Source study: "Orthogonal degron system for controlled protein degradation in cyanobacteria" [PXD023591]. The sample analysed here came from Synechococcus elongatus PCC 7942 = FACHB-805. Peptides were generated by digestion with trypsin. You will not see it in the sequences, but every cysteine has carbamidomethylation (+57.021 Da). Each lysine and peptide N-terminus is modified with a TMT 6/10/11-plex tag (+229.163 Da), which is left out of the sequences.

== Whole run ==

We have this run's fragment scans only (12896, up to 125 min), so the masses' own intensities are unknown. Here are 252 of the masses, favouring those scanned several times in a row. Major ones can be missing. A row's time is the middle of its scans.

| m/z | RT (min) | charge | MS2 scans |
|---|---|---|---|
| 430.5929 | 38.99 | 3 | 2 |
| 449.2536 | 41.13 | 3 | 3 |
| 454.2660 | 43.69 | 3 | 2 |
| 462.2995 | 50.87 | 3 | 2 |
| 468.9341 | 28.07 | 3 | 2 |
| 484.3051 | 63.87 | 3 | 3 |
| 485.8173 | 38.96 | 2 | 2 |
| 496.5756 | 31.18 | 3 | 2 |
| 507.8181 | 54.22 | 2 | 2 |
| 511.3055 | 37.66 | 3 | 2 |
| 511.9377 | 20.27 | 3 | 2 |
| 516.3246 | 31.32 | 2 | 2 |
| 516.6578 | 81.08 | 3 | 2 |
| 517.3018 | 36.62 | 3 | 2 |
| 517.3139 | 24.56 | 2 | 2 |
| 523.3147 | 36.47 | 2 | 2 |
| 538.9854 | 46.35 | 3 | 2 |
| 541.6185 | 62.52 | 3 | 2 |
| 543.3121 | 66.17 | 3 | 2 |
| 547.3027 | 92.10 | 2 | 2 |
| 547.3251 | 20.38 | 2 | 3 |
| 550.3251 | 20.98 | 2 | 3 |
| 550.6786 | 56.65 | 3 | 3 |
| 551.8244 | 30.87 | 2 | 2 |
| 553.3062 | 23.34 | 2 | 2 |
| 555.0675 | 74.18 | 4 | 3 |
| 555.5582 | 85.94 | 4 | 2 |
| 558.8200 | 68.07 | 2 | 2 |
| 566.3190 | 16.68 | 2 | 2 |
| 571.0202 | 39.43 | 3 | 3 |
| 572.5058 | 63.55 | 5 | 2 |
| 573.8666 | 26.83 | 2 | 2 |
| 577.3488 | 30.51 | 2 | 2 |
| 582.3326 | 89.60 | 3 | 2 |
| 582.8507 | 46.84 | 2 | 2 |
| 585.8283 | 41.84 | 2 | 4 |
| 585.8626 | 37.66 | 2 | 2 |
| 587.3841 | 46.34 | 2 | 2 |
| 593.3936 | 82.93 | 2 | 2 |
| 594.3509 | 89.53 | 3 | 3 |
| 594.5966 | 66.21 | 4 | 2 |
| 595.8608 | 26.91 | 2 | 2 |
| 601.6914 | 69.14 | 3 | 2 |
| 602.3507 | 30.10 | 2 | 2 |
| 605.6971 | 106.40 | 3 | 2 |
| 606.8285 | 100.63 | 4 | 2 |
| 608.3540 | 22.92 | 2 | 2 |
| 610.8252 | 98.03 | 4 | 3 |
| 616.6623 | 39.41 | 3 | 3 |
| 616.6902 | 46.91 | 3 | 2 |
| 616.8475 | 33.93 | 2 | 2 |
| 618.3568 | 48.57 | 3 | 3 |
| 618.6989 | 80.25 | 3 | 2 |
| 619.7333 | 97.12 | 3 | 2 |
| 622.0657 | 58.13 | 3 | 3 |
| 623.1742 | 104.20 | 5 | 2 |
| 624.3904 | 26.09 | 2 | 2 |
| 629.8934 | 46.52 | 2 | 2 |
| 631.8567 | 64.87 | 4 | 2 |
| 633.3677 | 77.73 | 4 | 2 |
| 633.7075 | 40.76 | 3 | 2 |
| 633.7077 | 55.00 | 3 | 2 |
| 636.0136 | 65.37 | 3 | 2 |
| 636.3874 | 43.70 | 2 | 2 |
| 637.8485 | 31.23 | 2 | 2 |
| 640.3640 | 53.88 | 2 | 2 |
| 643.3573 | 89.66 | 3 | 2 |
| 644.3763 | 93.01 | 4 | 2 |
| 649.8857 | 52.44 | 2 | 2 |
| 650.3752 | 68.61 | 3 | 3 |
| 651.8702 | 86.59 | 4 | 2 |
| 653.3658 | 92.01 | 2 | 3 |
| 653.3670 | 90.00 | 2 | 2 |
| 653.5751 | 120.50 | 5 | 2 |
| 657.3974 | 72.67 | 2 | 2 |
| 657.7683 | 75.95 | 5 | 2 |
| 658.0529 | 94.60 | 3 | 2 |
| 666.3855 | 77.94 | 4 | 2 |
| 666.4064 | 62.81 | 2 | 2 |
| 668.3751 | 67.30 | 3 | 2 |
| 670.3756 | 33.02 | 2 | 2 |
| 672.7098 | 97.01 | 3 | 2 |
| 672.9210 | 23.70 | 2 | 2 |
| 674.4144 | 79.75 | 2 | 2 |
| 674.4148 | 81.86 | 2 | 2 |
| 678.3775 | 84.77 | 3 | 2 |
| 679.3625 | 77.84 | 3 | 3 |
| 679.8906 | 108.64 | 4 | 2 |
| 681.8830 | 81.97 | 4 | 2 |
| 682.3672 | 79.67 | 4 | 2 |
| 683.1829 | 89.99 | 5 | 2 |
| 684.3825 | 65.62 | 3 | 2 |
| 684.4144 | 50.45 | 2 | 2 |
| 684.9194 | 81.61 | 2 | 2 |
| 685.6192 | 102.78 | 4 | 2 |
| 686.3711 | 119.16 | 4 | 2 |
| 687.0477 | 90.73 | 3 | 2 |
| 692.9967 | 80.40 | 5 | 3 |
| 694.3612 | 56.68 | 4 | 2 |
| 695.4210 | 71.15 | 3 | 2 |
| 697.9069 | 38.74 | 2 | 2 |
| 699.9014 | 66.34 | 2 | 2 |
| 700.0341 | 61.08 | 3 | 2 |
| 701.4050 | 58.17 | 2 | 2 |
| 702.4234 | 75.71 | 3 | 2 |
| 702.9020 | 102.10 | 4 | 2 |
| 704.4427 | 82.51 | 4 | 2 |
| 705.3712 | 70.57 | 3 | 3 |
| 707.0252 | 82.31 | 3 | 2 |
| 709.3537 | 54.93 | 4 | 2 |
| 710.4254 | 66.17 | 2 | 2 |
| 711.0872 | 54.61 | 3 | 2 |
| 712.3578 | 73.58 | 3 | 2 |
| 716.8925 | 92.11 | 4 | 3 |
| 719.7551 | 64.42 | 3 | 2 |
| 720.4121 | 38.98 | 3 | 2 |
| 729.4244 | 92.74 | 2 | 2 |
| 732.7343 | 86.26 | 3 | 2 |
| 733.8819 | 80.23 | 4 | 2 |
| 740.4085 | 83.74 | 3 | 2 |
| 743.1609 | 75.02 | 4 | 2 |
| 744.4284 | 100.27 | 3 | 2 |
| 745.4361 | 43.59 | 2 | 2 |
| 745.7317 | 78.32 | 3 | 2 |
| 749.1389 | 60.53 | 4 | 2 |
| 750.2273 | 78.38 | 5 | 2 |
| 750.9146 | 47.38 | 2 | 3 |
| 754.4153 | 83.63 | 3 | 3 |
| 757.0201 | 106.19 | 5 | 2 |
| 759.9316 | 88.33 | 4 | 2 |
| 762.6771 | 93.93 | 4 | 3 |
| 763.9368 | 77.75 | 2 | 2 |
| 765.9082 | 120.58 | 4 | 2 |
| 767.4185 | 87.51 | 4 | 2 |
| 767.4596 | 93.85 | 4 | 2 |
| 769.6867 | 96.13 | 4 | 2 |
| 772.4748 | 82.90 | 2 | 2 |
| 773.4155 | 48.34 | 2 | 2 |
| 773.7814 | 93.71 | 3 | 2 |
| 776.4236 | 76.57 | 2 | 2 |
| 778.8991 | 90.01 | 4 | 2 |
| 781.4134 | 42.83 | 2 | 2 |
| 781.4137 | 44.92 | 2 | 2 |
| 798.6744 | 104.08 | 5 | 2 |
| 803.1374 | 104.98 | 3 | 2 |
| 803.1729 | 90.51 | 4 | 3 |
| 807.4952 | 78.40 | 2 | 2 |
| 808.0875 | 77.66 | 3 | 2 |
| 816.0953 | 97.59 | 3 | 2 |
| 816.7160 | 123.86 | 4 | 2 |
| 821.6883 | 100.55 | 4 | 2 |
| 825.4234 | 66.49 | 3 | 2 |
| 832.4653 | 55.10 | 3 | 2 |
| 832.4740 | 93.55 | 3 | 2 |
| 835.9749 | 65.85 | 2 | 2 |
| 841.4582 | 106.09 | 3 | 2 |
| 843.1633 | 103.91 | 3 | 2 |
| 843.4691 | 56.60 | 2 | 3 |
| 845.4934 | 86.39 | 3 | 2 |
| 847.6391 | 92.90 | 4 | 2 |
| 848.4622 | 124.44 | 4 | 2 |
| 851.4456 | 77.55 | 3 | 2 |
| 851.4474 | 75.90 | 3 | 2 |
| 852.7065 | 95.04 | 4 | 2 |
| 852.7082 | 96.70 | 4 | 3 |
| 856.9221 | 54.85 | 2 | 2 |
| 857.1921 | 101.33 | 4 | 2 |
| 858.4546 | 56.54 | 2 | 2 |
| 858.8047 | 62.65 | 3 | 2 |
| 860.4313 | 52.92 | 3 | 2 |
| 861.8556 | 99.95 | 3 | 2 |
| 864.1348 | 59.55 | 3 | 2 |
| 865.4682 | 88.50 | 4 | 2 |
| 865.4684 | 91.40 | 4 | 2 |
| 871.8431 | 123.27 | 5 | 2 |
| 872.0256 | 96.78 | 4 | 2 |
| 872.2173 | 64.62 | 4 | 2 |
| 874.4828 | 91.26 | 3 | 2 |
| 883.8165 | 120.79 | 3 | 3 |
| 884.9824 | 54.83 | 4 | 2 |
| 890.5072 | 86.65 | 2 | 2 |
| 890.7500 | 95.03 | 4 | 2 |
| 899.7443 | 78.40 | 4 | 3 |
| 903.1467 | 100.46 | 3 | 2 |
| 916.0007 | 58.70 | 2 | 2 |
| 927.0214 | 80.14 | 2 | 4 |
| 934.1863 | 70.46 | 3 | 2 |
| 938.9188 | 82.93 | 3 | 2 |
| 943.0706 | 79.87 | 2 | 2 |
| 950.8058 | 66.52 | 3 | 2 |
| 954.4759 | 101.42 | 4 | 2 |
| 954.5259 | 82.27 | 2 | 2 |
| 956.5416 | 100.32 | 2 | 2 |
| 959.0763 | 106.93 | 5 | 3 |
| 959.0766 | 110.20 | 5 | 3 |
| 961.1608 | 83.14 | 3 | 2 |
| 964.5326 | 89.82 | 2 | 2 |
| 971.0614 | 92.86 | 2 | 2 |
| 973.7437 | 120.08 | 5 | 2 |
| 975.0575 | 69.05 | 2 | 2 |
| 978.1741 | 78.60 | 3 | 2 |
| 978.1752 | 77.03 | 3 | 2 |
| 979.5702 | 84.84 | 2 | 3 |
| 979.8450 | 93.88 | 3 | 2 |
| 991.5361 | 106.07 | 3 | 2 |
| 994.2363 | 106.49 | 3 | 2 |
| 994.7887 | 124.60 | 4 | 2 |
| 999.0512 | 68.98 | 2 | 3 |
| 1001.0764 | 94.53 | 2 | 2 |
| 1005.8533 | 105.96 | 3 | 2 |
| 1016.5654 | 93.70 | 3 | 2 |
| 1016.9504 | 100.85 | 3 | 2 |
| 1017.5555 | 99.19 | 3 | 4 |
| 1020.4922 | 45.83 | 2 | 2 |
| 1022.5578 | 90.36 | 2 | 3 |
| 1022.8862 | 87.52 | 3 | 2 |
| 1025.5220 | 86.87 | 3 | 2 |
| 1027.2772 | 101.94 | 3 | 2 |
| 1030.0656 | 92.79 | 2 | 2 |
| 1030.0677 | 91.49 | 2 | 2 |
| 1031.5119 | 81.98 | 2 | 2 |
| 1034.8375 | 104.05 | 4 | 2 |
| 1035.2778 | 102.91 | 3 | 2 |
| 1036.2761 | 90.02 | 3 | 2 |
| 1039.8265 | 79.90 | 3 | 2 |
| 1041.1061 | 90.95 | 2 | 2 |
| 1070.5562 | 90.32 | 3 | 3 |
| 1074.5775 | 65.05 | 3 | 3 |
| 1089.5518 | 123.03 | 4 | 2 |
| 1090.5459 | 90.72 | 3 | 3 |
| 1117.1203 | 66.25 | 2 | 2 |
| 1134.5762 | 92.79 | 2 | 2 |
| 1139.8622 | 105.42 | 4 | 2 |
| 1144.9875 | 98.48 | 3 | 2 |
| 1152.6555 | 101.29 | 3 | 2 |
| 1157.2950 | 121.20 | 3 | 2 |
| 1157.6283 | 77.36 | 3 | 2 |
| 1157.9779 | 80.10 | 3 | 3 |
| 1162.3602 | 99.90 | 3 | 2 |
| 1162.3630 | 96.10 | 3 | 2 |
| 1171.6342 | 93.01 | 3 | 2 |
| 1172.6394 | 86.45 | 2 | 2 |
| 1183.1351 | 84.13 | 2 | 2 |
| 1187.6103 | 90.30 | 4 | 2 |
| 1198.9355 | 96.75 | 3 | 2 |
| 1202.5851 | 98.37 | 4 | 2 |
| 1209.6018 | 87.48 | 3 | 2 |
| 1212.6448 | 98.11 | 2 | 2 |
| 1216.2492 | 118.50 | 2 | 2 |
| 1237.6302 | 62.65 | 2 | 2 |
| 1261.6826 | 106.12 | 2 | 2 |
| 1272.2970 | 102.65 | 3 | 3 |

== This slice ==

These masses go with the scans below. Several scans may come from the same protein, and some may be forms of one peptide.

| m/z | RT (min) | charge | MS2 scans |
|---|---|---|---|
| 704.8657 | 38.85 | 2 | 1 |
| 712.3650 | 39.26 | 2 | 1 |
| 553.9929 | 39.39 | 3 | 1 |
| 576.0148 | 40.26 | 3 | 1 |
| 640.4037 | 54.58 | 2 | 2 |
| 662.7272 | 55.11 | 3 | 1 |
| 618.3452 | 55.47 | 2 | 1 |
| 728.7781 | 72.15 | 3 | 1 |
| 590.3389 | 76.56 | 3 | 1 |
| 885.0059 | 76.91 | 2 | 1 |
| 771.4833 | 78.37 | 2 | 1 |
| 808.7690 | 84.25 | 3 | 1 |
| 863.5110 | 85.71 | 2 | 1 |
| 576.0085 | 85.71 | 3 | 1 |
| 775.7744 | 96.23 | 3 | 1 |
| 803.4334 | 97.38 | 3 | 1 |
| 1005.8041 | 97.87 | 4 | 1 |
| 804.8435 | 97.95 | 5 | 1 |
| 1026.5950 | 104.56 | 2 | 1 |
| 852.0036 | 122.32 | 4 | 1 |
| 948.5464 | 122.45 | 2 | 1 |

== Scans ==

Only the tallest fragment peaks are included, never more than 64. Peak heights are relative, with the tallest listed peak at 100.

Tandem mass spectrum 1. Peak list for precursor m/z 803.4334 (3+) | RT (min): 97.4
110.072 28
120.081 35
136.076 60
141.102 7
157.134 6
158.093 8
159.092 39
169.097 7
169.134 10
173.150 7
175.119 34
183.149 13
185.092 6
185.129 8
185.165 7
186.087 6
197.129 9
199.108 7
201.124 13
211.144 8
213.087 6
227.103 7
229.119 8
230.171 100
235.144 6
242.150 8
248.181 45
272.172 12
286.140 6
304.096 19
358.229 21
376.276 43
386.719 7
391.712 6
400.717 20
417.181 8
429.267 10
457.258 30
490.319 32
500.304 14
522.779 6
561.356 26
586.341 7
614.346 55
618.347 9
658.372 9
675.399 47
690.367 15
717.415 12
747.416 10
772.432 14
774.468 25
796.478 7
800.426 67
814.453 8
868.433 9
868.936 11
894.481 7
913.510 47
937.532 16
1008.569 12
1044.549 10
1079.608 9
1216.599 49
Sequence: QAANWLMGDIAAYVNANK
Chance of being right: 0.99
Source protein: Aspartyl/glutamyl-tRNA(Asn/Gln) amidotransferase subunit B (gatB, Q31S19)
Assignments:
376.276 → y1
490.319 → y2
561.356 → y3
675.399 → y4
774.468 → y5
937.532 → y6
1008.569 → y7
1079.608 → y8
358.229 → b1
429.267 → b2
500.304 → b3
614.346 → b4
800.426 → b5
913.510 → b6
1044.549 → b7
1216.599 → b9
658.372 → y4-NH3
772.432 → a5
157.134 → int IA-CO
158.093 → int AN-CO
185.129 → int IA
186.087 → int AN
201.124 → int DI-CO
229.119 → int DI
286.140 → int GDI
304.096 → int MGD
417.181 → int LMGD
136.076 → imm(Y)
159.092 → imm(W)
230.171 → intact tag

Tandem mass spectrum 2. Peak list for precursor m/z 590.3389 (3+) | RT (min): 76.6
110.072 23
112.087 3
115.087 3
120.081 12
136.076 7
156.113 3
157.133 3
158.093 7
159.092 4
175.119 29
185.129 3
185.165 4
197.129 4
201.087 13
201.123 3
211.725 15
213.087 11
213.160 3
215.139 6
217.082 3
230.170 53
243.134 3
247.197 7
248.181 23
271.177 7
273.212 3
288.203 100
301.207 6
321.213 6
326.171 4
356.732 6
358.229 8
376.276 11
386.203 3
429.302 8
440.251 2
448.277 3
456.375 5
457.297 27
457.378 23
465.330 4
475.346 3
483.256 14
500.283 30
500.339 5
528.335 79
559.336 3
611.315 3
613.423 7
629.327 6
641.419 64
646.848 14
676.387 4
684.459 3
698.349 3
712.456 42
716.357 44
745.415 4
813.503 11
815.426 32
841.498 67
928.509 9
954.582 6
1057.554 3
Sequence: AGVALAEIVSEPDLR
Chance of being right: 0.99
Source protein: Aspartyl/glutamyl-tRNA(Asn/Gln) amidotransferase subunit B (gatB, Q31S19)
Assignments:
175.119 → y1
288.203 → y2
500.283 → y4
629.327 → y5
716.357 → y6
815.426 → y7
928.509 → y8
1057.554 → y9
301.207 → b1
358.229 → b2
457.297 → b3
528.335 → b4
641.419 → b5
712.456 → b6
841.498 → b7
954.582 → b8
158.093 → y1-NH3
271.177 → y2-NH3
386.203 → y3-NH3
483.256 → y4-NH3
611.315 → y5-H2O
698.349 → y6-H2O
273.212 → a1
429.302 → a3
500.339 → a4
613.423 → a5
684.459 → a6
813.503 → a7
157.133 → int AL-CO
185.129 → int AL
185.165 → int IV-CO
201.087 → int AE
213.087 → int PD
213.160 → int IV
215.139 → int EI-CO
217.082 → int SE
243.134 → int EI
326.171 → int PDL
112.087 → imm(R-NH3)
230.170 → intact tag

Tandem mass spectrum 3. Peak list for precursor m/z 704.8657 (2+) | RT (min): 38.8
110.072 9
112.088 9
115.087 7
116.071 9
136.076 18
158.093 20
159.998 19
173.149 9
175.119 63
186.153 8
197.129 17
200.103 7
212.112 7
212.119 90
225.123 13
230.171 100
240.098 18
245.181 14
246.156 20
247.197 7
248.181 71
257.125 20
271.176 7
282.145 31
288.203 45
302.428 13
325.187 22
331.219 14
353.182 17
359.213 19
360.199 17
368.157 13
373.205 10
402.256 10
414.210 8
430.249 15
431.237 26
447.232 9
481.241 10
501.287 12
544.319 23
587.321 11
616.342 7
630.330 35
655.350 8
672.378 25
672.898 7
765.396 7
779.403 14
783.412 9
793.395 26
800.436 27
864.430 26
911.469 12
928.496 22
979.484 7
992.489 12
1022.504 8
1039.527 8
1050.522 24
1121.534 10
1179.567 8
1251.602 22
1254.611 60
Sequence: EAAEYAQELR
Chance of being right: 0.99
Source protein: Aspartyl/glutamyl-tRNA(Asn/Gln) amidotransferase subunit B (gatB, Q31S19)
Assignments:
175.119 → y1
288.203 → y2
616.342 → y5
779.403 → y6
979.484 → y8
1050.522 → y9
359.213 → b1
430.249 → b2
501.287 → b3
630.330 → b4
793.395 → b5
864.430 → b6
992.489 → b7
1121.534 → b8
158.093 → y1-NH3
271.176 → y2-NH3
481.241 → y8-H2O^2
331.219 → a1
402.256 → a2
765.396 → a5
112.088 → imm(R-NH3)
136.076 → imm(Y)
230.171 → intact tag

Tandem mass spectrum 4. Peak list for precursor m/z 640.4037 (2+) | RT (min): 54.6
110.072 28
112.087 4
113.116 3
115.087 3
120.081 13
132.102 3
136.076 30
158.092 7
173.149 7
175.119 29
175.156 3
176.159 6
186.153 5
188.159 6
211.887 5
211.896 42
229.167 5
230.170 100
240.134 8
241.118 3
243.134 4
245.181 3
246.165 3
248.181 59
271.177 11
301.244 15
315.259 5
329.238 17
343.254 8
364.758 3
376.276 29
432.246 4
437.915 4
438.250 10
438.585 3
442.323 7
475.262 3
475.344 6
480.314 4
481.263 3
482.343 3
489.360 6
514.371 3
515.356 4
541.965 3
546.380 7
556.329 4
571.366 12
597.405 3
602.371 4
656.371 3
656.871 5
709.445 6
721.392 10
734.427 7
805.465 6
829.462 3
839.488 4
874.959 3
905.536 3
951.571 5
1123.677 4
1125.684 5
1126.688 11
Sequence: VLEYAVK
Chance of being right: 0.99
Source protein: Aspartyl/glutamyl-tRNA(Asn/Gln) amidotransferase subunit B (gatB, Q31S19)
Assignments:
376.276 → y1
475.344 → y2
546.380 → y3
709.445 → y4
951.571 → y6
329.238 → b1
442.323 → b2
571.366 → b3
734.427 → b4
805.465 → b5
301.244 → a1
136.076 → imm(Y)
230.170 → intact tag

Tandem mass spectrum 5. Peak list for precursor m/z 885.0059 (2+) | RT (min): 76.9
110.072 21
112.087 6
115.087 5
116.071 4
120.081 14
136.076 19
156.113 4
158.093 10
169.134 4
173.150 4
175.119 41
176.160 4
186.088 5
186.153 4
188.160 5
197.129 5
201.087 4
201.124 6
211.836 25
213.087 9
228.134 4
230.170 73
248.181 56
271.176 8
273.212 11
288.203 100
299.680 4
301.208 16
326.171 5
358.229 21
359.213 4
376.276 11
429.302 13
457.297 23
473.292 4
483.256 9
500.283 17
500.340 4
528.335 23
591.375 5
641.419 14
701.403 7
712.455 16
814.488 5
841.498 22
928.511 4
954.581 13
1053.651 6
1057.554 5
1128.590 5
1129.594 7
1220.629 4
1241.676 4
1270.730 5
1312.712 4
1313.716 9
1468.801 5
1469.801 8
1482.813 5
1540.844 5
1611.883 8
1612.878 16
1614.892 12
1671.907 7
The same neutral mass as scan 2, in a different charge state and at about the same time. Recurring here: that scan's b6, b7, b8, y1, y2, y4, y8 and y9.
Sequence: AGVALAEIVSEPDLR
Chance of being right: 0.99
Source protein: Aspartyl/glutamyl-tRNA(Asn/Gln) amidotransferase subunit B (gatB, Q31S19)
Assignments:
175.119 → y1
288.203 → y2
500.283 → y4
928.511 → y8
1057.554 → y9
1128.590 → y10
1241.676 → y11
1312.712 → y12
1468.801 → y14
301.208 → b1
358.229 → b2
457.297 → b3
528.335 → b4
641.419 → b5
712.455 → b6
841.498 → b7
954.581 → b8
1053.651 → b9
158.093 → y1-NH3
271.176 → y2-NH3
483.256 → y4-NH3
273.212 → a1
429.302 → a3
500.340 → a4
201.087 → int AE
213.087 → int PD
228.134 → int GVA
326.171 → int PDL
112.087 → imm(R-NH3)
230.170 → intact tag
1129.594 → y10 M+1
1469.801 → y14 M+1

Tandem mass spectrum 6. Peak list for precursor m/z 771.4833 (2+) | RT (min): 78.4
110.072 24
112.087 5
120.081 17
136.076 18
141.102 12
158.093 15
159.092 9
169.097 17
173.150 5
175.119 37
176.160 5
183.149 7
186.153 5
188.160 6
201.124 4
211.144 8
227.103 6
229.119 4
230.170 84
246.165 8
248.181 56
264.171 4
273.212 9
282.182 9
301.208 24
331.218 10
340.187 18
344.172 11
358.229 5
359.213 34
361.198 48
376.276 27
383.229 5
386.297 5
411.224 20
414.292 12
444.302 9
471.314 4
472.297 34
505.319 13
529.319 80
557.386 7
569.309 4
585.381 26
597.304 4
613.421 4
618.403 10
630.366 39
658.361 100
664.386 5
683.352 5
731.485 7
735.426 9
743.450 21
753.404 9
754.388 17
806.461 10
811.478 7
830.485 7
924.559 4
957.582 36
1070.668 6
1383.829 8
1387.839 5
Sequence: EILPELLEK
Chance of being right: 0.99
Source protein: Aspartyl/glutamyl-tRNA(Asn/Gln) amidotransferase subunit B (gatB, Q31S19)
Assignments:
376.276 → y1
505.319 → y2
618.403 → y3
731.485 → y4
957.582 → y6
1070.668 → y7
359.213 → b1
472.297 → b2
585.381 → b3
811.478 → b5
924.559 → b6
331.218 → a1
444.302 → a2
557.386 → a3
340.187 → int LPE
230.170 → intact tag

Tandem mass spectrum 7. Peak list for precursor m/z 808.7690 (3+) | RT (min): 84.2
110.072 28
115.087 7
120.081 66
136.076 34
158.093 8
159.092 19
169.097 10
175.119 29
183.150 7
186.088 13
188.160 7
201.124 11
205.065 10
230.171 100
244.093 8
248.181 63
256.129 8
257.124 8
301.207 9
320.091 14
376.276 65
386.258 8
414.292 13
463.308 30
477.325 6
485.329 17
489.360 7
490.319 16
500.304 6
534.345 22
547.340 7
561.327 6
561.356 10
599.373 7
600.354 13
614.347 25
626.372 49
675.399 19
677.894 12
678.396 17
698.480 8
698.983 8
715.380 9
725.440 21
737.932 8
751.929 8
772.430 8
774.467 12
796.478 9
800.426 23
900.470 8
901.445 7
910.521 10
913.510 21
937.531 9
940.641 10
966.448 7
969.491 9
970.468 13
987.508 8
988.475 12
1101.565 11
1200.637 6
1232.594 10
Compared with scan 1, this peptide measures about 16.01 Da heavier. The peaks in common include scan 1's b5, b6, y1, y2, y3, y4, y5 and y6. Shifted by that mass: scan 1's b9 to 1232.594.
Sequence: QAANWLM[Oxidation]GDIAAYVNANK
Chance of being right: 0.98
Source protein: Aspartyl/glutamyl-tRNA(Asn/Gln) amidotransferase subunit B (gatB, Q31S19)
Assignments:
376.276 → y1
490.319 → y2
561.356 → y3
675.399 → y4
774.467 → y5
937.531 → y6
500.304 → b3
614.347 → b4
800.426 → b5
913.510 → b6
1232.594 → b9
772.430 → a5
257.124 → int AAN
320.091 → int M[Oxidation]GD
136.076 → imm(Y)
159.092 → imm(W)
230.171 → intact tag

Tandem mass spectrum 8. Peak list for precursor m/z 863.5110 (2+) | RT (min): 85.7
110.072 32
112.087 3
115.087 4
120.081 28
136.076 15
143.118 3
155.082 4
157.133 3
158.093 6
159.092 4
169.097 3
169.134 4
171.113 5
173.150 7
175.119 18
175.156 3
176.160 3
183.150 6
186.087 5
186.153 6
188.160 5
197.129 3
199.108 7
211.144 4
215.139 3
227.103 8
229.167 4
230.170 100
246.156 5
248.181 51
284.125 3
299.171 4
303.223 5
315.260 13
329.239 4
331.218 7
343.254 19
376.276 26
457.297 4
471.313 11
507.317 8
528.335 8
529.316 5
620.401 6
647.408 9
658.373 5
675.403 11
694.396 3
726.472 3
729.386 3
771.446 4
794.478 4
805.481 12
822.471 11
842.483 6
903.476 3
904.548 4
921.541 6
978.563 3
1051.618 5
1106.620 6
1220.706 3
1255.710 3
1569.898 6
Sequence: LQGFFVGQLMK
Chance of being right: 0.99
Source protein: Aspartyl/glutamyl-tRNA(Asn/Gln) amidotransferase subunit B (gatB, Q31S19)
Assignments:
376.276 → y1
507.317 → y2
620.401 → y3
805.481 → y5
904.548 → y6
1051.618 → y7
1255.710 → y9
343.254 → b1
471.313 → b2
528.335 → b3
675.403 → b4
822.471 → b5
921.541 → b6
978.563 → b7
1106.620 → b8
658.373 → b4-NH3
315.260 → a1
647.408 → a4
794.478 → a5
299.171 → int GQL
120.081 → imm(F)
230.170 → intact tag

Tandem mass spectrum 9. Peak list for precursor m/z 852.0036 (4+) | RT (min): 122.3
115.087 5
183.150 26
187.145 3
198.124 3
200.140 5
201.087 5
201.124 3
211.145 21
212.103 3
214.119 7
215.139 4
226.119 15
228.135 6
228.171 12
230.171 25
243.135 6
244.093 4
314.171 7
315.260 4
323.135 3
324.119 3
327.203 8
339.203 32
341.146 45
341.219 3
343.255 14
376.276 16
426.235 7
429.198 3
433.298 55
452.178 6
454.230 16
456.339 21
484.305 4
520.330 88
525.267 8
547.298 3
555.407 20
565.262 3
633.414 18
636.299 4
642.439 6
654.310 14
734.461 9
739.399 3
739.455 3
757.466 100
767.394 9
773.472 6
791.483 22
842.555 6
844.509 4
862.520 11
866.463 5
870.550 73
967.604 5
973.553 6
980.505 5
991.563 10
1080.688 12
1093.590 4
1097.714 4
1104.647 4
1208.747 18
Sequence: LLVSDLPLQPQDLAELVNLIEAGTISGK
Chance of being right: 0.99
Source protein: Aspartyl/glutamyl-tRNA(Asn/Gln) amidotransferase subunit B (gatB, Q31S19)
Assignments:
376.276 → y1
433.298 → y2
520.330 → y3
633.414 → y4
734.461 → y5
791.483 → y6
862.520 → y7
991.563 → y8
1104.647 → y9
343.255 → b1
456.339 → b2
555.407 → b3
642.439 → b4
757.466 → b5
870.550 → b6
967.604 → b7
1080.688 → b8
1208.747 → b9
773.472 → y6-H2O
844.509 → y7-H2O
973.553 → y8-H2O
739.455 → b5-H2O
315.260 → a1
842.555 → a6
183.150 → int LP-CO
187.145 → int TI-CO
198.124 → int QP-CO
200.140 → int NL-CO
201.087 → int AE
201.124 → int IS
211.145 → int LP
214.119 → int VN
215.139 → int TI
226.119 → int QP
228.135 → int NL
243.135 → int EL
244.093 → int QD
314.171 → int LAE
327.203 → int LVN
339.203 → int PLQ
341.146 → int PQD
341.219 → int NLI
429.198 → int DLAE
454.230 → int PQDL
525.267 → int PQDLA
654.310 → int PQDLAE
230.171 → intact tag

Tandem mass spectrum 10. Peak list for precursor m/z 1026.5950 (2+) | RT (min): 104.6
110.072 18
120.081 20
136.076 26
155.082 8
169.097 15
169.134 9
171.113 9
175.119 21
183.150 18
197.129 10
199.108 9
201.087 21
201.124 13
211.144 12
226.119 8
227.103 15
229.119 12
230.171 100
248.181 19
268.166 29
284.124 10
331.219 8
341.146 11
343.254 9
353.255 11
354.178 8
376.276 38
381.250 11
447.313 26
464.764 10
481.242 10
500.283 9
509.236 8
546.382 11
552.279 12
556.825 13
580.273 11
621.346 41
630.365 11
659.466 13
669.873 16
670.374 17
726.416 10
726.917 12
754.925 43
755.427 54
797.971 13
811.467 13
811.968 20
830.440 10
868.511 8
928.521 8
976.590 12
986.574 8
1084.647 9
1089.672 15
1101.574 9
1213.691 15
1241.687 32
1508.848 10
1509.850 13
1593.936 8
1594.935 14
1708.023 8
Sequence: RGLGWEALEPLGLLVEA
Chance of being right: 0.90
Source protein: Translation factor SUA5 (Synpcc7942_2350, Q31KN9)
Assignments:
928.521 → b6
556.825 → b8^2
1241.687 → b9
621.346 → b9^2
669.873 → b10^2
726.416 → b11^2
1508.848 → b12
754.925 → b12^2
811.467 → b13^2
201.087 → y2-H2O
1213.691 → a9
230.171 → intact tag
670.374 → b10^2 M+1
726.917 → b11^2 M+1
755.427 → b12^2 M+1
811.968 → b13^2 M+1
1509.850 → b12 M+1

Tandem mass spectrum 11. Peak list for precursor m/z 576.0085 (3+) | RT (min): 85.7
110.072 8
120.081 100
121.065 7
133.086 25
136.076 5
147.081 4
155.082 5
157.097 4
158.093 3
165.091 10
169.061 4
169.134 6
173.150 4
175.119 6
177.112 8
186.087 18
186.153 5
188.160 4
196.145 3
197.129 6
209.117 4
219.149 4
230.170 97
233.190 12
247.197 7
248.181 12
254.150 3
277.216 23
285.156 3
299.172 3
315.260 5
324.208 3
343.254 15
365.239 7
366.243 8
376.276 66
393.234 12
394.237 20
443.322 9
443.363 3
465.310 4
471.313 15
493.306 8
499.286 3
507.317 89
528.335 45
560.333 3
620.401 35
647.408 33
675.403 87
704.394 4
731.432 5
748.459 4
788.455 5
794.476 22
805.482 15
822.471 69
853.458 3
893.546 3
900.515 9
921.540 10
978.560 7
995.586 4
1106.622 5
The same neutral mass as scan 8, in a different charge state and at about the same time. Recurring here: that scan's b5, b6, b7, b8, y1, y2, y3 and y5.
Sequence: LQGFFVGQLMK
Chance of being right: 0.99
Source protein: Aspartyl/glutamyl-tRNA(Asn/Gln) amidotransferase subunit B (gatB, Q31S19)
Assignments:
376.276 → y1
507.317 → y2
620.401 → y3
748.459 → y4
805.482 → y5
343.254 → b1
471.313 → b2
528.335 → b3
675.403 → b4
822.471 → b5
921.540 → b6
978.560 → b7
1106.622 → b8
731.432 → y4-NH3
788.455 → y5-NH3
315.260 → a1
443.322 → a2
647.408 → a4
794.476 → a5
893.546 → a6
157.097 → int VG
158.093 → int QG-CO
186.087 → int QG
285.156 → int VGQ
299.172 → int GQL
120.081 → imm(F)
230.170 → intact tag

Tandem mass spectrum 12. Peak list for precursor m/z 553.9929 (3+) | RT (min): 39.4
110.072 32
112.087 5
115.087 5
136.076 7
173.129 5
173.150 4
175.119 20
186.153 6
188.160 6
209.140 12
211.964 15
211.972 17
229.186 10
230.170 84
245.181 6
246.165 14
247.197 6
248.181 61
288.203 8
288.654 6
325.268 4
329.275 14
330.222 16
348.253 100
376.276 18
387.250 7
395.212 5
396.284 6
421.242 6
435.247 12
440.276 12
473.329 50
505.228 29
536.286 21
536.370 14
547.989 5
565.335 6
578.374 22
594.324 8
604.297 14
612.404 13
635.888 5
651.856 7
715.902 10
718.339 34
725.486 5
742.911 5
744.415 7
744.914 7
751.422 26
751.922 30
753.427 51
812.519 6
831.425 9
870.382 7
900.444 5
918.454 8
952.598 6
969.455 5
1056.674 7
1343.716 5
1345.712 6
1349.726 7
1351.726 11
Sequence: CDVNISIRPK
Chance of being right: 0.99
Source protein: Aspartyl/glutamyl-tRNA(Asn/Gln) amidotransferase subunit B (gatB, Q31S19)
Assignments:
376.276 → y1
473.329 → y2
1056.674 → y7
578.374 → y8^2
635.888 → y9^2
505.228 → b2
604.297 → b3
718.339 → b4
831.425 → b5
918.454 → b6
594.324 → b8^2
612.404 → y3-NH3
725.486 → y4-NH3
812.519 → y5-NH3
900.444 → b6-H2O
547.989 → precursor-H2O^3
112.087 → imm(R-NH3)
230.170 → intact tag

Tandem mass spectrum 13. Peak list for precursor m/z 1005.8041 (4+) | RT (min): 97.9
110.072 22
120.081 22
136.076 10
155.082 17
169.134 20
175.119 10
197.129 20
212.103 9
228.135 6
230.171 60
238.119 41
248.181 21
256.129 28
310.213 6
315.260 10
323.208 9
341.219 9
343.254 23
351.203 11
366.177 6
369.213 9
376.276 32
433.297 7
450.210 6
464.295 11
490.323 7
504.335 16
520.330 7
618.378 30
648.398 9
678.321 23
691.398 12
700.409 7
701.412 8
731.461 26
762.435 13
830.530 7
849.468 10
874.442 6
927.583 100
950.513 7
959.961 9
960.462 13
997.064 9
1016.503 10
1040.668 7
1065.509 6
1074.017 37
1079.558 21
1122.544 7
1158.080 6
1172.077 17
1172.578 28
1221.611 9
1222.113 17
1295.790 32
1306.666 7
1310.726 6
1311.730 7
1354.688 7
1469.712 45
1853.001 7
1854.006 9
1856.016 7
Sequence: IFSNASTEFGADPNTHIDPVVLGLPGTLPVLNQK
Chance of being right: 0.99
Source protein: Aspartyl/glutamyl-tRNA(Asn/Gln) amidotransferase subunit B (gatB, Q31S19)
Assignments:
376.276 → y1
504.335 → y2
618.378 → y3
731.461 → y4
830.530 → y5
927.583 → y6
464.295 → y6^2
1040.668 → y7
1295.790 → y10
648.398 → y10^2
343.254 → b1
490.323 → b2
691.398 → b4
762.435 → b5
849.468 → b6
950.513 → b7
1079.558 → b8
1354.688 → b11
1469.712 → b12
959.961 → b16^2
1016.503 → b17^2
1074.017 → b18^2
1122.544 → b19^2
1172.077 → b20^2
1221.611 → b21^2
1306.666 → b23^2
1065.509 → b18-NH3^2
315.260 → a1
155.082 → int PG
169.134 → int PV-CO
197.129 → int PV
212.103 → int PN
228.135 → int LN
238.119 → int PGT-H2O
256.129 → int PGT
310.213 → int LPV
366.177 → int HID
369.213 → int LPGT
450.210 → int PNTH
678.321 → int PNTHID
110.072 → imm(H)
120.081 → imm(F)
230.171 → intact tag
960.462 → b16^2 M+1
1172.578 → b20^2 M+1
1222.113 → b21^2 M+1

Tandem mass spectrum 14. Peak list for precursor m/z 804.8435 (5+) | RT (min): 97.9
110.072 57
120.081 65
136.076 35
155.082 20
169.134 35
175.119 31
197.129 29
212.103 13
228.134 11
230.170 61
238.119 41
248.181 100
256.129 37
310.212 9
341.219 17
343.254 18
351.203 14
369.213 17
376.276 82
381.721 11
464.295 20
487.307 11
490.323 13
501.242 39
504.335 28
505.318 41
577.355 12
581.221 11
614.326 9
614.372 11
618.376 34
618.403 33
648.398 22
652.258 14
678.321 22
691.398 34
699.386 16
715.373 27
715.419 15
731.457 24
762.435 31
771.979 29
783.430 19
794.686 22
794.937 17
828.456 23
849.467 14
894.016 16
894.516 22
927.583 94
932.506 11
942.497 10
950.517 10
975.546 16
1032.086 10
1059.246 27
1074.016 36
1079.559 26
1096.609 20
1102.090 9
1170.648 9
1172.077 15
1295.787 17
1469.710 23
Same neutral mass as scan 13, in a different charge state and at about the same time. Recurring here: scan 13's y1, y2, y3, y4, y6, y6^2, y10 and y10^2.
Sequence: IFSNASTEFGADPNTHIDPVVLGLPGTLPVLNQK
Chance of being right: 0.99
Source protein: Aspartyl/glutamyl-tRNA(Asn/Gln) amidotransferase subunit B (gatB, Q31S19)
Assignments:
376.276 → y1
504.335 → y2
618.376 → y3
731.457 → y4
927.583 → y6
464.295 → y6^2
1295.787 → y10
648.398 → y10^2
343.254 → b1
490.323 → b2
577.355 → b3
691.398 → b4
762.435 → b5
849.467 → b6
950.517 → b7
1079.559 → b8
1469.710 → b12
1074.016 → b18^2
1172.077 → b20^2
487.307 → y2-NH3
932.506 → b7-H2O
155.082 → int PG
169.134 → int PV-CO
197.129 → int PV
212.103 → int PN
228.134 → int LN
238.119 → int PGT-H2O
256.129 → int PGT
310.212 → int LPV
369.213 → int LPGT
678.321 → int PNTHID
110.072 → imm(H)
120.081 → imm(F)
230.170 → intact tag

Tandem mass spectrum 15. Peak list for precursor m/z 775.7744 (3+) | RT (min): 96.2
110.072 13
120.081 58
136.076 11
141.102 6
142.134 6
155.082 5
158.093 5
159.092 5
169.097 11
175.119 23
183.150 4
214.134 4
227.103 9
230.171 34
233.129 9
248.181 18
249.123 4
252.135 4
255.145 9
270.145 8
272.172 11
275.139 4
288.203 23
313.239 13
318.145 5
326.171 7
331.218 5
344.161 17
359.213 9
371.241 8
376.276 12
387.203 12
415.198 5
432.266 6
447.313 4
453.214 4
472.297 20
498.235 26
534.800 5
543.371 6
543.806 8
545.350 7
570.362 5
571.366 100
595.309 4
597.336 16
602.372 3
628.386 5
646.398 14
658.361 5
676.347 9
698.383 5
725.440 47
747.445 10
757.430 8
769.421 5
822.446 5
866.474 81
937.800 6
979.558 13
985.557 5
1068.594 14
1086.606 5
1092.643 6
Sequence: ELVPGPYTFLLPATPEVPR
Chance of being right: 0.99
Source protein: Translation factor SUA5 (Synpcc7942_2350, Q31KN9)
Assignments:
175.119 → y1
272.172 → y2
371.241 → y3
597.336 → y5
698.383 → y6
769.421 → y7
866.474 → y8
979.558 → y9
1092.643 → y10
359.213 → b1
472.297 → b2
571.366 → b3
725.440 → b5
985.557 → b7
1086.606 → b8
158.093 → y1-NH3
255.145 → y2-NH3
1068.594 → b8-H2O
331.218 → a1
543.371 → a3
141.102 → int PA-CO
155.082 → int PG
169.097 → int PA
227.103 → int PE
249.123 → int TF
252.135 → int PGP
270.145 → int PAT
318.145 → int GPY
326.171 → int PEV
415.198 → int PGPY
595.309 → int PATPEV
120.081 → imm(F)
136.076 → imm(Y)
230.171 → intact tag

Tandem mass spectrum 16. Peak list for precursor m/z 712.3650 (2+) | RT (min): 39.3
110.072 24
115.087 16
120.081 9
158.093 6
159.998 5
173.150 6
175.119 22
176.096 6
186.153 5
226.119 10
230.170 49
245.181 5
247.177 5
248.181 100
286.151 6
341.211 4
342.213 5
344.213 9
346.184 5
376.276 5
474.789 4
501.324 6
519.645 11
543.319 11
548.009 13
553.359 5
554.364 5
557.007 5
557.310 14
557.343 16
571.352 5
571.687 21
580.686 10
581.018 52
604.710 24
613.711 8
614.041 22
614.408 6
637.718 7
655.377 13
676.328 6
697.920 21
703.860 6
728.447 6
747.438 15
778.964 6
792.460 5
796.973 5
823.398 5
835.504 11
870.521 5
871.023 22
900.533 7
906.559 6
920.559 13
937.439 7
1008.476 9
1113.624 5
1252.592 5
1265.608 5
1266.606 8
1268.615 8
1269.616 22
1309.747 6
Sequence: NMNSFNAIQR
Chance of being right: 0.90
Source protein: Aspartyl/glutamyl-tRNA(Asn/Gln) amidotransferase subunit B (gatB, Q31S19)
Assignments:
175.119 → y1
344.213 → b1
676.328 → b4
823.398 → b5
937.439 → b6
1008.476 → b7
158.093 → y1-NH3
286.151 → y2-NH3
703.860 → precursor-NH3^2
120.081 → imm(F)
230.170 → intact tag

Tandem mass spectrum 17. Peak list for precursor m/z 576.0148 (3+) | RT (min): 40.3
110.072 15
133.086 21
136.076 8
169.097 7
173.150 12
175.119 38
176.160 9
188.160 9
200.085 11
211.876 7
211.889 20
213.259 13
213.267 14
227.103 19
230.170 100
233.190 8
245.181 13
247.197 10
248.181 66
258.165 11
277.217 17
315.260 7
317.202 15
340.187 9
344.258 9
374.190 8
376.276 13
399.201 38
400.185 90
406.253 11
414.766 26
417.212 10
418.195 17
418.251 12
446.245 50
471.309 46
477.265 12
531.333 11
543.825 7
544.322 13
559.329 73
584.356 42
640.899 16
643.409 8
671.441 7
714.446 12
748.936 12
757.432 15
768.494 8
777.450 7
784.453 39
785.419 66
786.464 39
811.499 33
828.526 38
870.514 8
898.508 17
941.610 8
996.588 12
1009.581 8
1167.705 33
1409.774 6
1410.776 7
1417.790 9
Sequence: SELPELPAQKR
Chance of being right: 0.99
Source protein: Aspartyl/glutamyl-tRNA(Asn/Gln) amidotransferase subunit B (gatB, Q31S19)
Assignments:
175.119 → y1
828.526 → y5
414.766 → y5^2
941.610 → y6
471.309 → y6^2
1167.705 → y8
584.356 → y8^2
640.899 → y9^2
317.202 → b1
446.245 → b2
559.329 → b3
785.419 → b5
898.508 → b6
643.409 → y3-NH3
714.446 → y4-NH3
811.499 → y5-NH3
406.253 → y5-NH3^2
418.251 → a2
531.333 → a3
757.432 → a5
870.514 → a6
169.097 → int PA
227.103 → int PE
340.187 → int ELP
230.170 → intact tag

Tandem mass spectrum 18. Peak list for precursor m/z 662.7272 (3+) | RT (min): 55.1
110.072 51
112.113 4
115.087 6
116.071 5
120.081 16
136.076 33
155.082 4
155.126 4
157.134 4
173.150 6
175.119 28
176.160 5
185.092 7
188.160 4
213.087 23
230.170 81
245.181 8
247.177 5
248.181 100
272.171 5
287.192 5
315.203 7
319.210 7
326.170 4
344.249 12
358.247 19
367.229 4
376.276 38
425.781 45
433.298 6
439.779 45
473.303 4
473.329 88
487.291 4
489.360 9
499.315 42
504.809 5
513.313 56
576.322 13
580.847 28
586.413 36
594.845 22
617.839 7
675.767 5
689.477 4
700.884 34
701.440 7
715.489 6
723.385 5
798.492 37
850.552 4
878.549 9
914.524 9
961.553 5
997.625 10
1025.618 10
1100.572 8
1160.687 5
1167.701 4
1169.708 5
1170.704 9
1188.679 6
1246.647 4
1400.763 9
Sequence: KQYFYPDLPK
Chance of being right: 0.99
Source protein: Aspartyl/glutamyl-tRNA(Asn/Gln) amidotransferase subunit B (gatB, Q31S19)
Assignments:
376.276 → y1
473.329 → y2
586.413 → y3
701.440 → y4
798.492 → y5
961.553 → y6
715.489 → b2
358.247 → b2^2
878.549 → b3
439.779 → b3^2
1025.618 → b4
513.313 → b4^2
1188.679 → b5
594.845 → b5^2
1400.763 → b7
700.884 → b7^2
850.552 → a3
997.625 → a4
1160.687 → a5
185.092 → int PD-CO
213.087 → int PD
326.170 → int PDL
120.081 → imm(F)
136.076 → imm(Y)
230.170 → intact tag

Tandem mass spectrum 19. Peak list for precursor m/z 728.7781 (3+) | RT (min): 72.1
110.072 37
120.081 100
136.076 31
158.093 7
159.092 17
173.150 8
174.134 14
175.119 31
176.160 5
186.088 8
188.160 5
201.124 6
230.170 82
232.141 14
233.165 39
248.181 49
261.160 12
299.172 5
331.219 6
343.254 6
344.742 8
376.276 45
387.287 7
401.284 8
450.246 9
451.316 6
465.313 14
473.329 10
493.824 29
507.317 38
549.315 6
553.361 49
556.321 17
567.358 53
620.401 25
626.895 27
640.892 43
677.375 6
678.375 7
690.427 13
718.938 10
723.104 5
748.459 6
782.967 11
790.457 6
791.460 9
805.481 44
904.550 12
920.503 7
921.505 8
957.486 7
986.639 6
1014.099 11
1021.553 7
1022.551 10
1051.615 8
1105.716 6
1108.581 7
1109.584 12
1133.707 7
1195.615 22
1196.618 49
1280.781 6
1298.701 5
Relative to scan 8, the neutral mass is about 458.31 Da heavier. Recurring here: scan 8's y1, y2, y3, y5, y6 and y7. Moved by the same mass: that scan's b3 to 986.639 (b5 here), b4 to 1133.707 (b6 here), b5 to 1280.781 (b7 here).
Sequence: TKLQGFFVGQLMK
Chance of being right: 0.99
Source protein: Aspartyl/glutamyl-tRNA(Asn/Gln) amidotransferase subunit B (gatB, Q31S19)
Assignments:
376.276 → y1
507.317 → y2
620.401 → y3
748.459 → y4
805.481 → y5
904.550 → y6
1051.615 → y7
331.219 → b1
344.742 → b2^2
401.284 → b3^2
465.313 → b4^2
986.639 → b5
493.824 → b5^2
1133.707 → b6
567.358 → b6^2
1280.781 → b7
640.892 → b7^2
690.427 → b8^2
718.938 → b9^2
782.967 → b10^2
1105.716 → a6
723.104 → precursor-NH3^3
158.093 → int QG-CO
186.088 → int QG
299.172 → int LQG
120.081 → imm(F)
230.170 → intact tag

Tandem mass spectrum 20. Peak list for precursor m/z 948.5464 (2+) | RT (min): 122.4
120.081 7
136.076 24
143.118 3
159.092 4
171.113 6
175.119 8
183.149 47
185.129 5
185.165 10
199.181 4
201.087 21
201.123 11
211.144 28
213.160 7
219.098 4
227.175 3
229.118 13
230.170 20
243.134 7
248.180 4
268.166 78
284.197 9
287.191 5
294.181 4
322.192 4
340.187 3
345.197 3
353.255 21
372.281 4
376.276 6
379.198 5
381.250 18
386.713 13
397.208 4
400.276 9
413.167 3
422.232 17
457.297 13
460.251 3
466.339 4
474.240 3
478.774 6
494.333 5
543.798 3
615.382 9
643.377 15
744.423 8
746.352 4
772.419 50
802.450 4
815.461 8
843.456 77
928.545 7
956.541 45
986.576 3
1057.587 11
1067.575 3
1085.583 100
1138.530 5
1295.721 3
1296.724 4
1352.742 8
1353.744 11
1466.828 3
Against scan 10, the neutral mass is about 156.10 Da lighter. Shifted by that mass: scan 10's b6 to 772.419 (b5 here), b9 to 1085.583 (b8 here), b12 to 1352.742 (b11 here).
Sequence: GLGWEALEPLGLLVEA
Chance of being right: 0.90
Source protein: Translation factor SUA5 (Synpcc7942_2350, Q31KN9)
Assignments:
219.098 → y2
287.191 → b1
400.276 → b2
457.297 → b3
643.377 → b4
772.419 → b5
843.456 → b6
956.541 → b7
1085.583 → b8
1295.721 → b10
1352.742 → b11
201.087 → y2-H2O
1067.575 → b8-H2O
372.281 → a2
615.382 → a4
744.423 → a5
815.461 → a6
928.545 → a7
1057.587 → a8
143.118 → int LG-CO
171.113 → int LG
183.149 → int PL-CO
185.129 → int AL
185.165 → int LV-CO
199.181 → int LL-CO
201.123 → int VE-CO
211.144 → int PL
213.160 → int LV
227.175 → int LL
229.118 → int VE
243.134 → int LE
268.166 → int PLG
284.197 → int LGL
340.187 → int LEP
381.250 → int PLGL
397.208 → int EPLG
494.333 → int PLGLL
159.092 → imm(W)
230.170 → intact tag
1296.724 → b10 M+1
1353.744 → b11 M+1

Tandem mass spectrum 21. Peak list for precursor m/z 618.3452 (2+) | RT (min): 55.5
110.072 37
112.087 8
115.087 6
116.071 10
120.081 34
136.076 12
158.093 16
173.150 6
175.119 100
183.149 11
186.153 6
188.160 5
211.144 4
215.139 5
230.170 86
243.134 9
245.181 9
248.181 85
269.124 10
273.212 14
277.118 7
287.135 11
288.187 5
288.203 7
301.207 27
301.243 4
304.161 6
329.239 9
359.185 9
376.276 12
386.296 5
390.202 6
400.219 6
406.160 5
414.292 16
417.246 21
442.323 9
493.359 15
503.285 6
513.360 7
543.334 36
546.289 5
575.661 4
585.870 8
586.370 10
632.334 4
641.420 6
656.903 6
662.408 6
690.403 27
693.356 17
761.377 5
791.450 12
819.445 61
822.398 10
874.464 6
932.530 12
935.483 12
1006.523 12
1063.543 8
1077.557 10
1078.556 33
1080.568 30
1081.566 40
Sequence: AIEFEIER
Chance of being right: 0.99
Source protein: Aspartyl/glutamyl-tRNA(Asn/Gln) amidotransferase subunit B (gatB, Q31S19)
Assignments:
175.119 → y1
304.161 → y2
417.246 → y3
546.289 → y4
693.356 → y5
822.398 → y6
935.483 → y7
301.207 → b1
414.292 → b2
543.334 → b3
690.403 → b4
819.445 → b5
932.530 → b6
158.093 → y1-NH3
287.135 → y2-NH3
400.219 → y3-NH3
273.212 → a1
386.296 → a2
662.408 → a4
791.450 → a5
215.139 → int IE-CO
243.134 → int IE
277.118 → int EF
390.202 → int IEF
406.160 → int EFE
112.087 → imm(R-NH3)
120.081 → imm(F)
230.170 → intact tag

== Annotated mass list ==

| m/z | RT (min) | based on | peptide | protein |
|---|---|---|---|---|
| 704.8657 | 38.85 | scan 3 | EAAEYAQELR | gatB |
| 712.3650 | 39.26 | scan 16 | NMNSFNAIQR | gatB |
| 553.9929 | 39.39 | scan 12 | CDVNISIRPK | gatB |
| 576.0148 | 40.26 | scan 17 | SELPELPAQKR | gatB |
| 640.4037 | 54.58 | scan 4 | VLEYAVK | gatB |
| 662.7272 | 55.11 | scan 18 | KQYFYPDLPK | gatB |
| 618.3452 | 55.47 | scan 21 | AIEFEIER | gatB |
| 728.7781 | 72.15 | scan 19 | TKLQGFFVGQLMK | gatB |
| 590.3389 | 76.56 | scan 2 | AGVALAEIVSEPDLR | gatB |
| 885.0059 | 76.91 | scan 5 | AGVALAEIVSEPDLR | gatB |
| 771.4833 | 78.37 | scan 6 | EILPELLEK | gatB |
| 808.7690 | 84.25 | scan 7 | QAANWLM[Oxidation]GDIAAYVNANK | gatB |
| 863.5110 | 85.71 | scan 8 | LQGFFVGQLMK | gatB |
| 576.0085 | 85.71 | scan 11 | LQGFFVGQLMK | gatB |
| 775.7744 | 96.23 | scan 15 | ELVPGPYTFLLPATPEVPR | Translation factor SUA5 (Q31KN9) |
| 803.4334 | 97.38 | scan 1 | QAANWLMGDIAAYVNANK | gatB |
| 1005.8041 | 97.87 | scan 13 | IFSNASTEFGADPNTHIDPVVLGLPGTLPVLNQK | gatB |
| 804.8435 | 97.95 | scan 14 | IFSNASTEFGADPNTHIDPVVLGLPGTLPVLNQK | gatB |
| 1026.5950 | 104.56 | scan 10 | RGLGWEALEPLGLLVEA | Translation factor SUA5 (Q31KN9) |
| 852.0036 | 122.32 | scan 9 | LLVSDLPLQPQDLAELVNLIEAGTISGK | gatB |
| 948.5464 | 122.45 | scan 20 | GLGWEALEPLGLLVEA | Translation factor SUA5 (Q31KN9) |

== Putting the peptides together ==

- Scans 1, 2, 3, 4, 5, 6, 7, 8, 9, 11, 12, 13, 14, 16, 17, 18, 19 and 21: 14 peptides of Aspartyl/glutamyl-tRNA(Asn/Gln) amidotransferase subunit B (gatB, Q31S19). These scans cover residues 29-69, 87-96, 164-178, 182-191, 211-220, 233-250, 310-320, 359-404, 408-416 and 461-473 of its 494 residues.
- Scans 10, 15 and 20: 3 peptides of Translation factor SUA5 (Synpcc7942_2350, Q31KN9). These scans cover residues 91-109 and 217-233 of its 233 residues.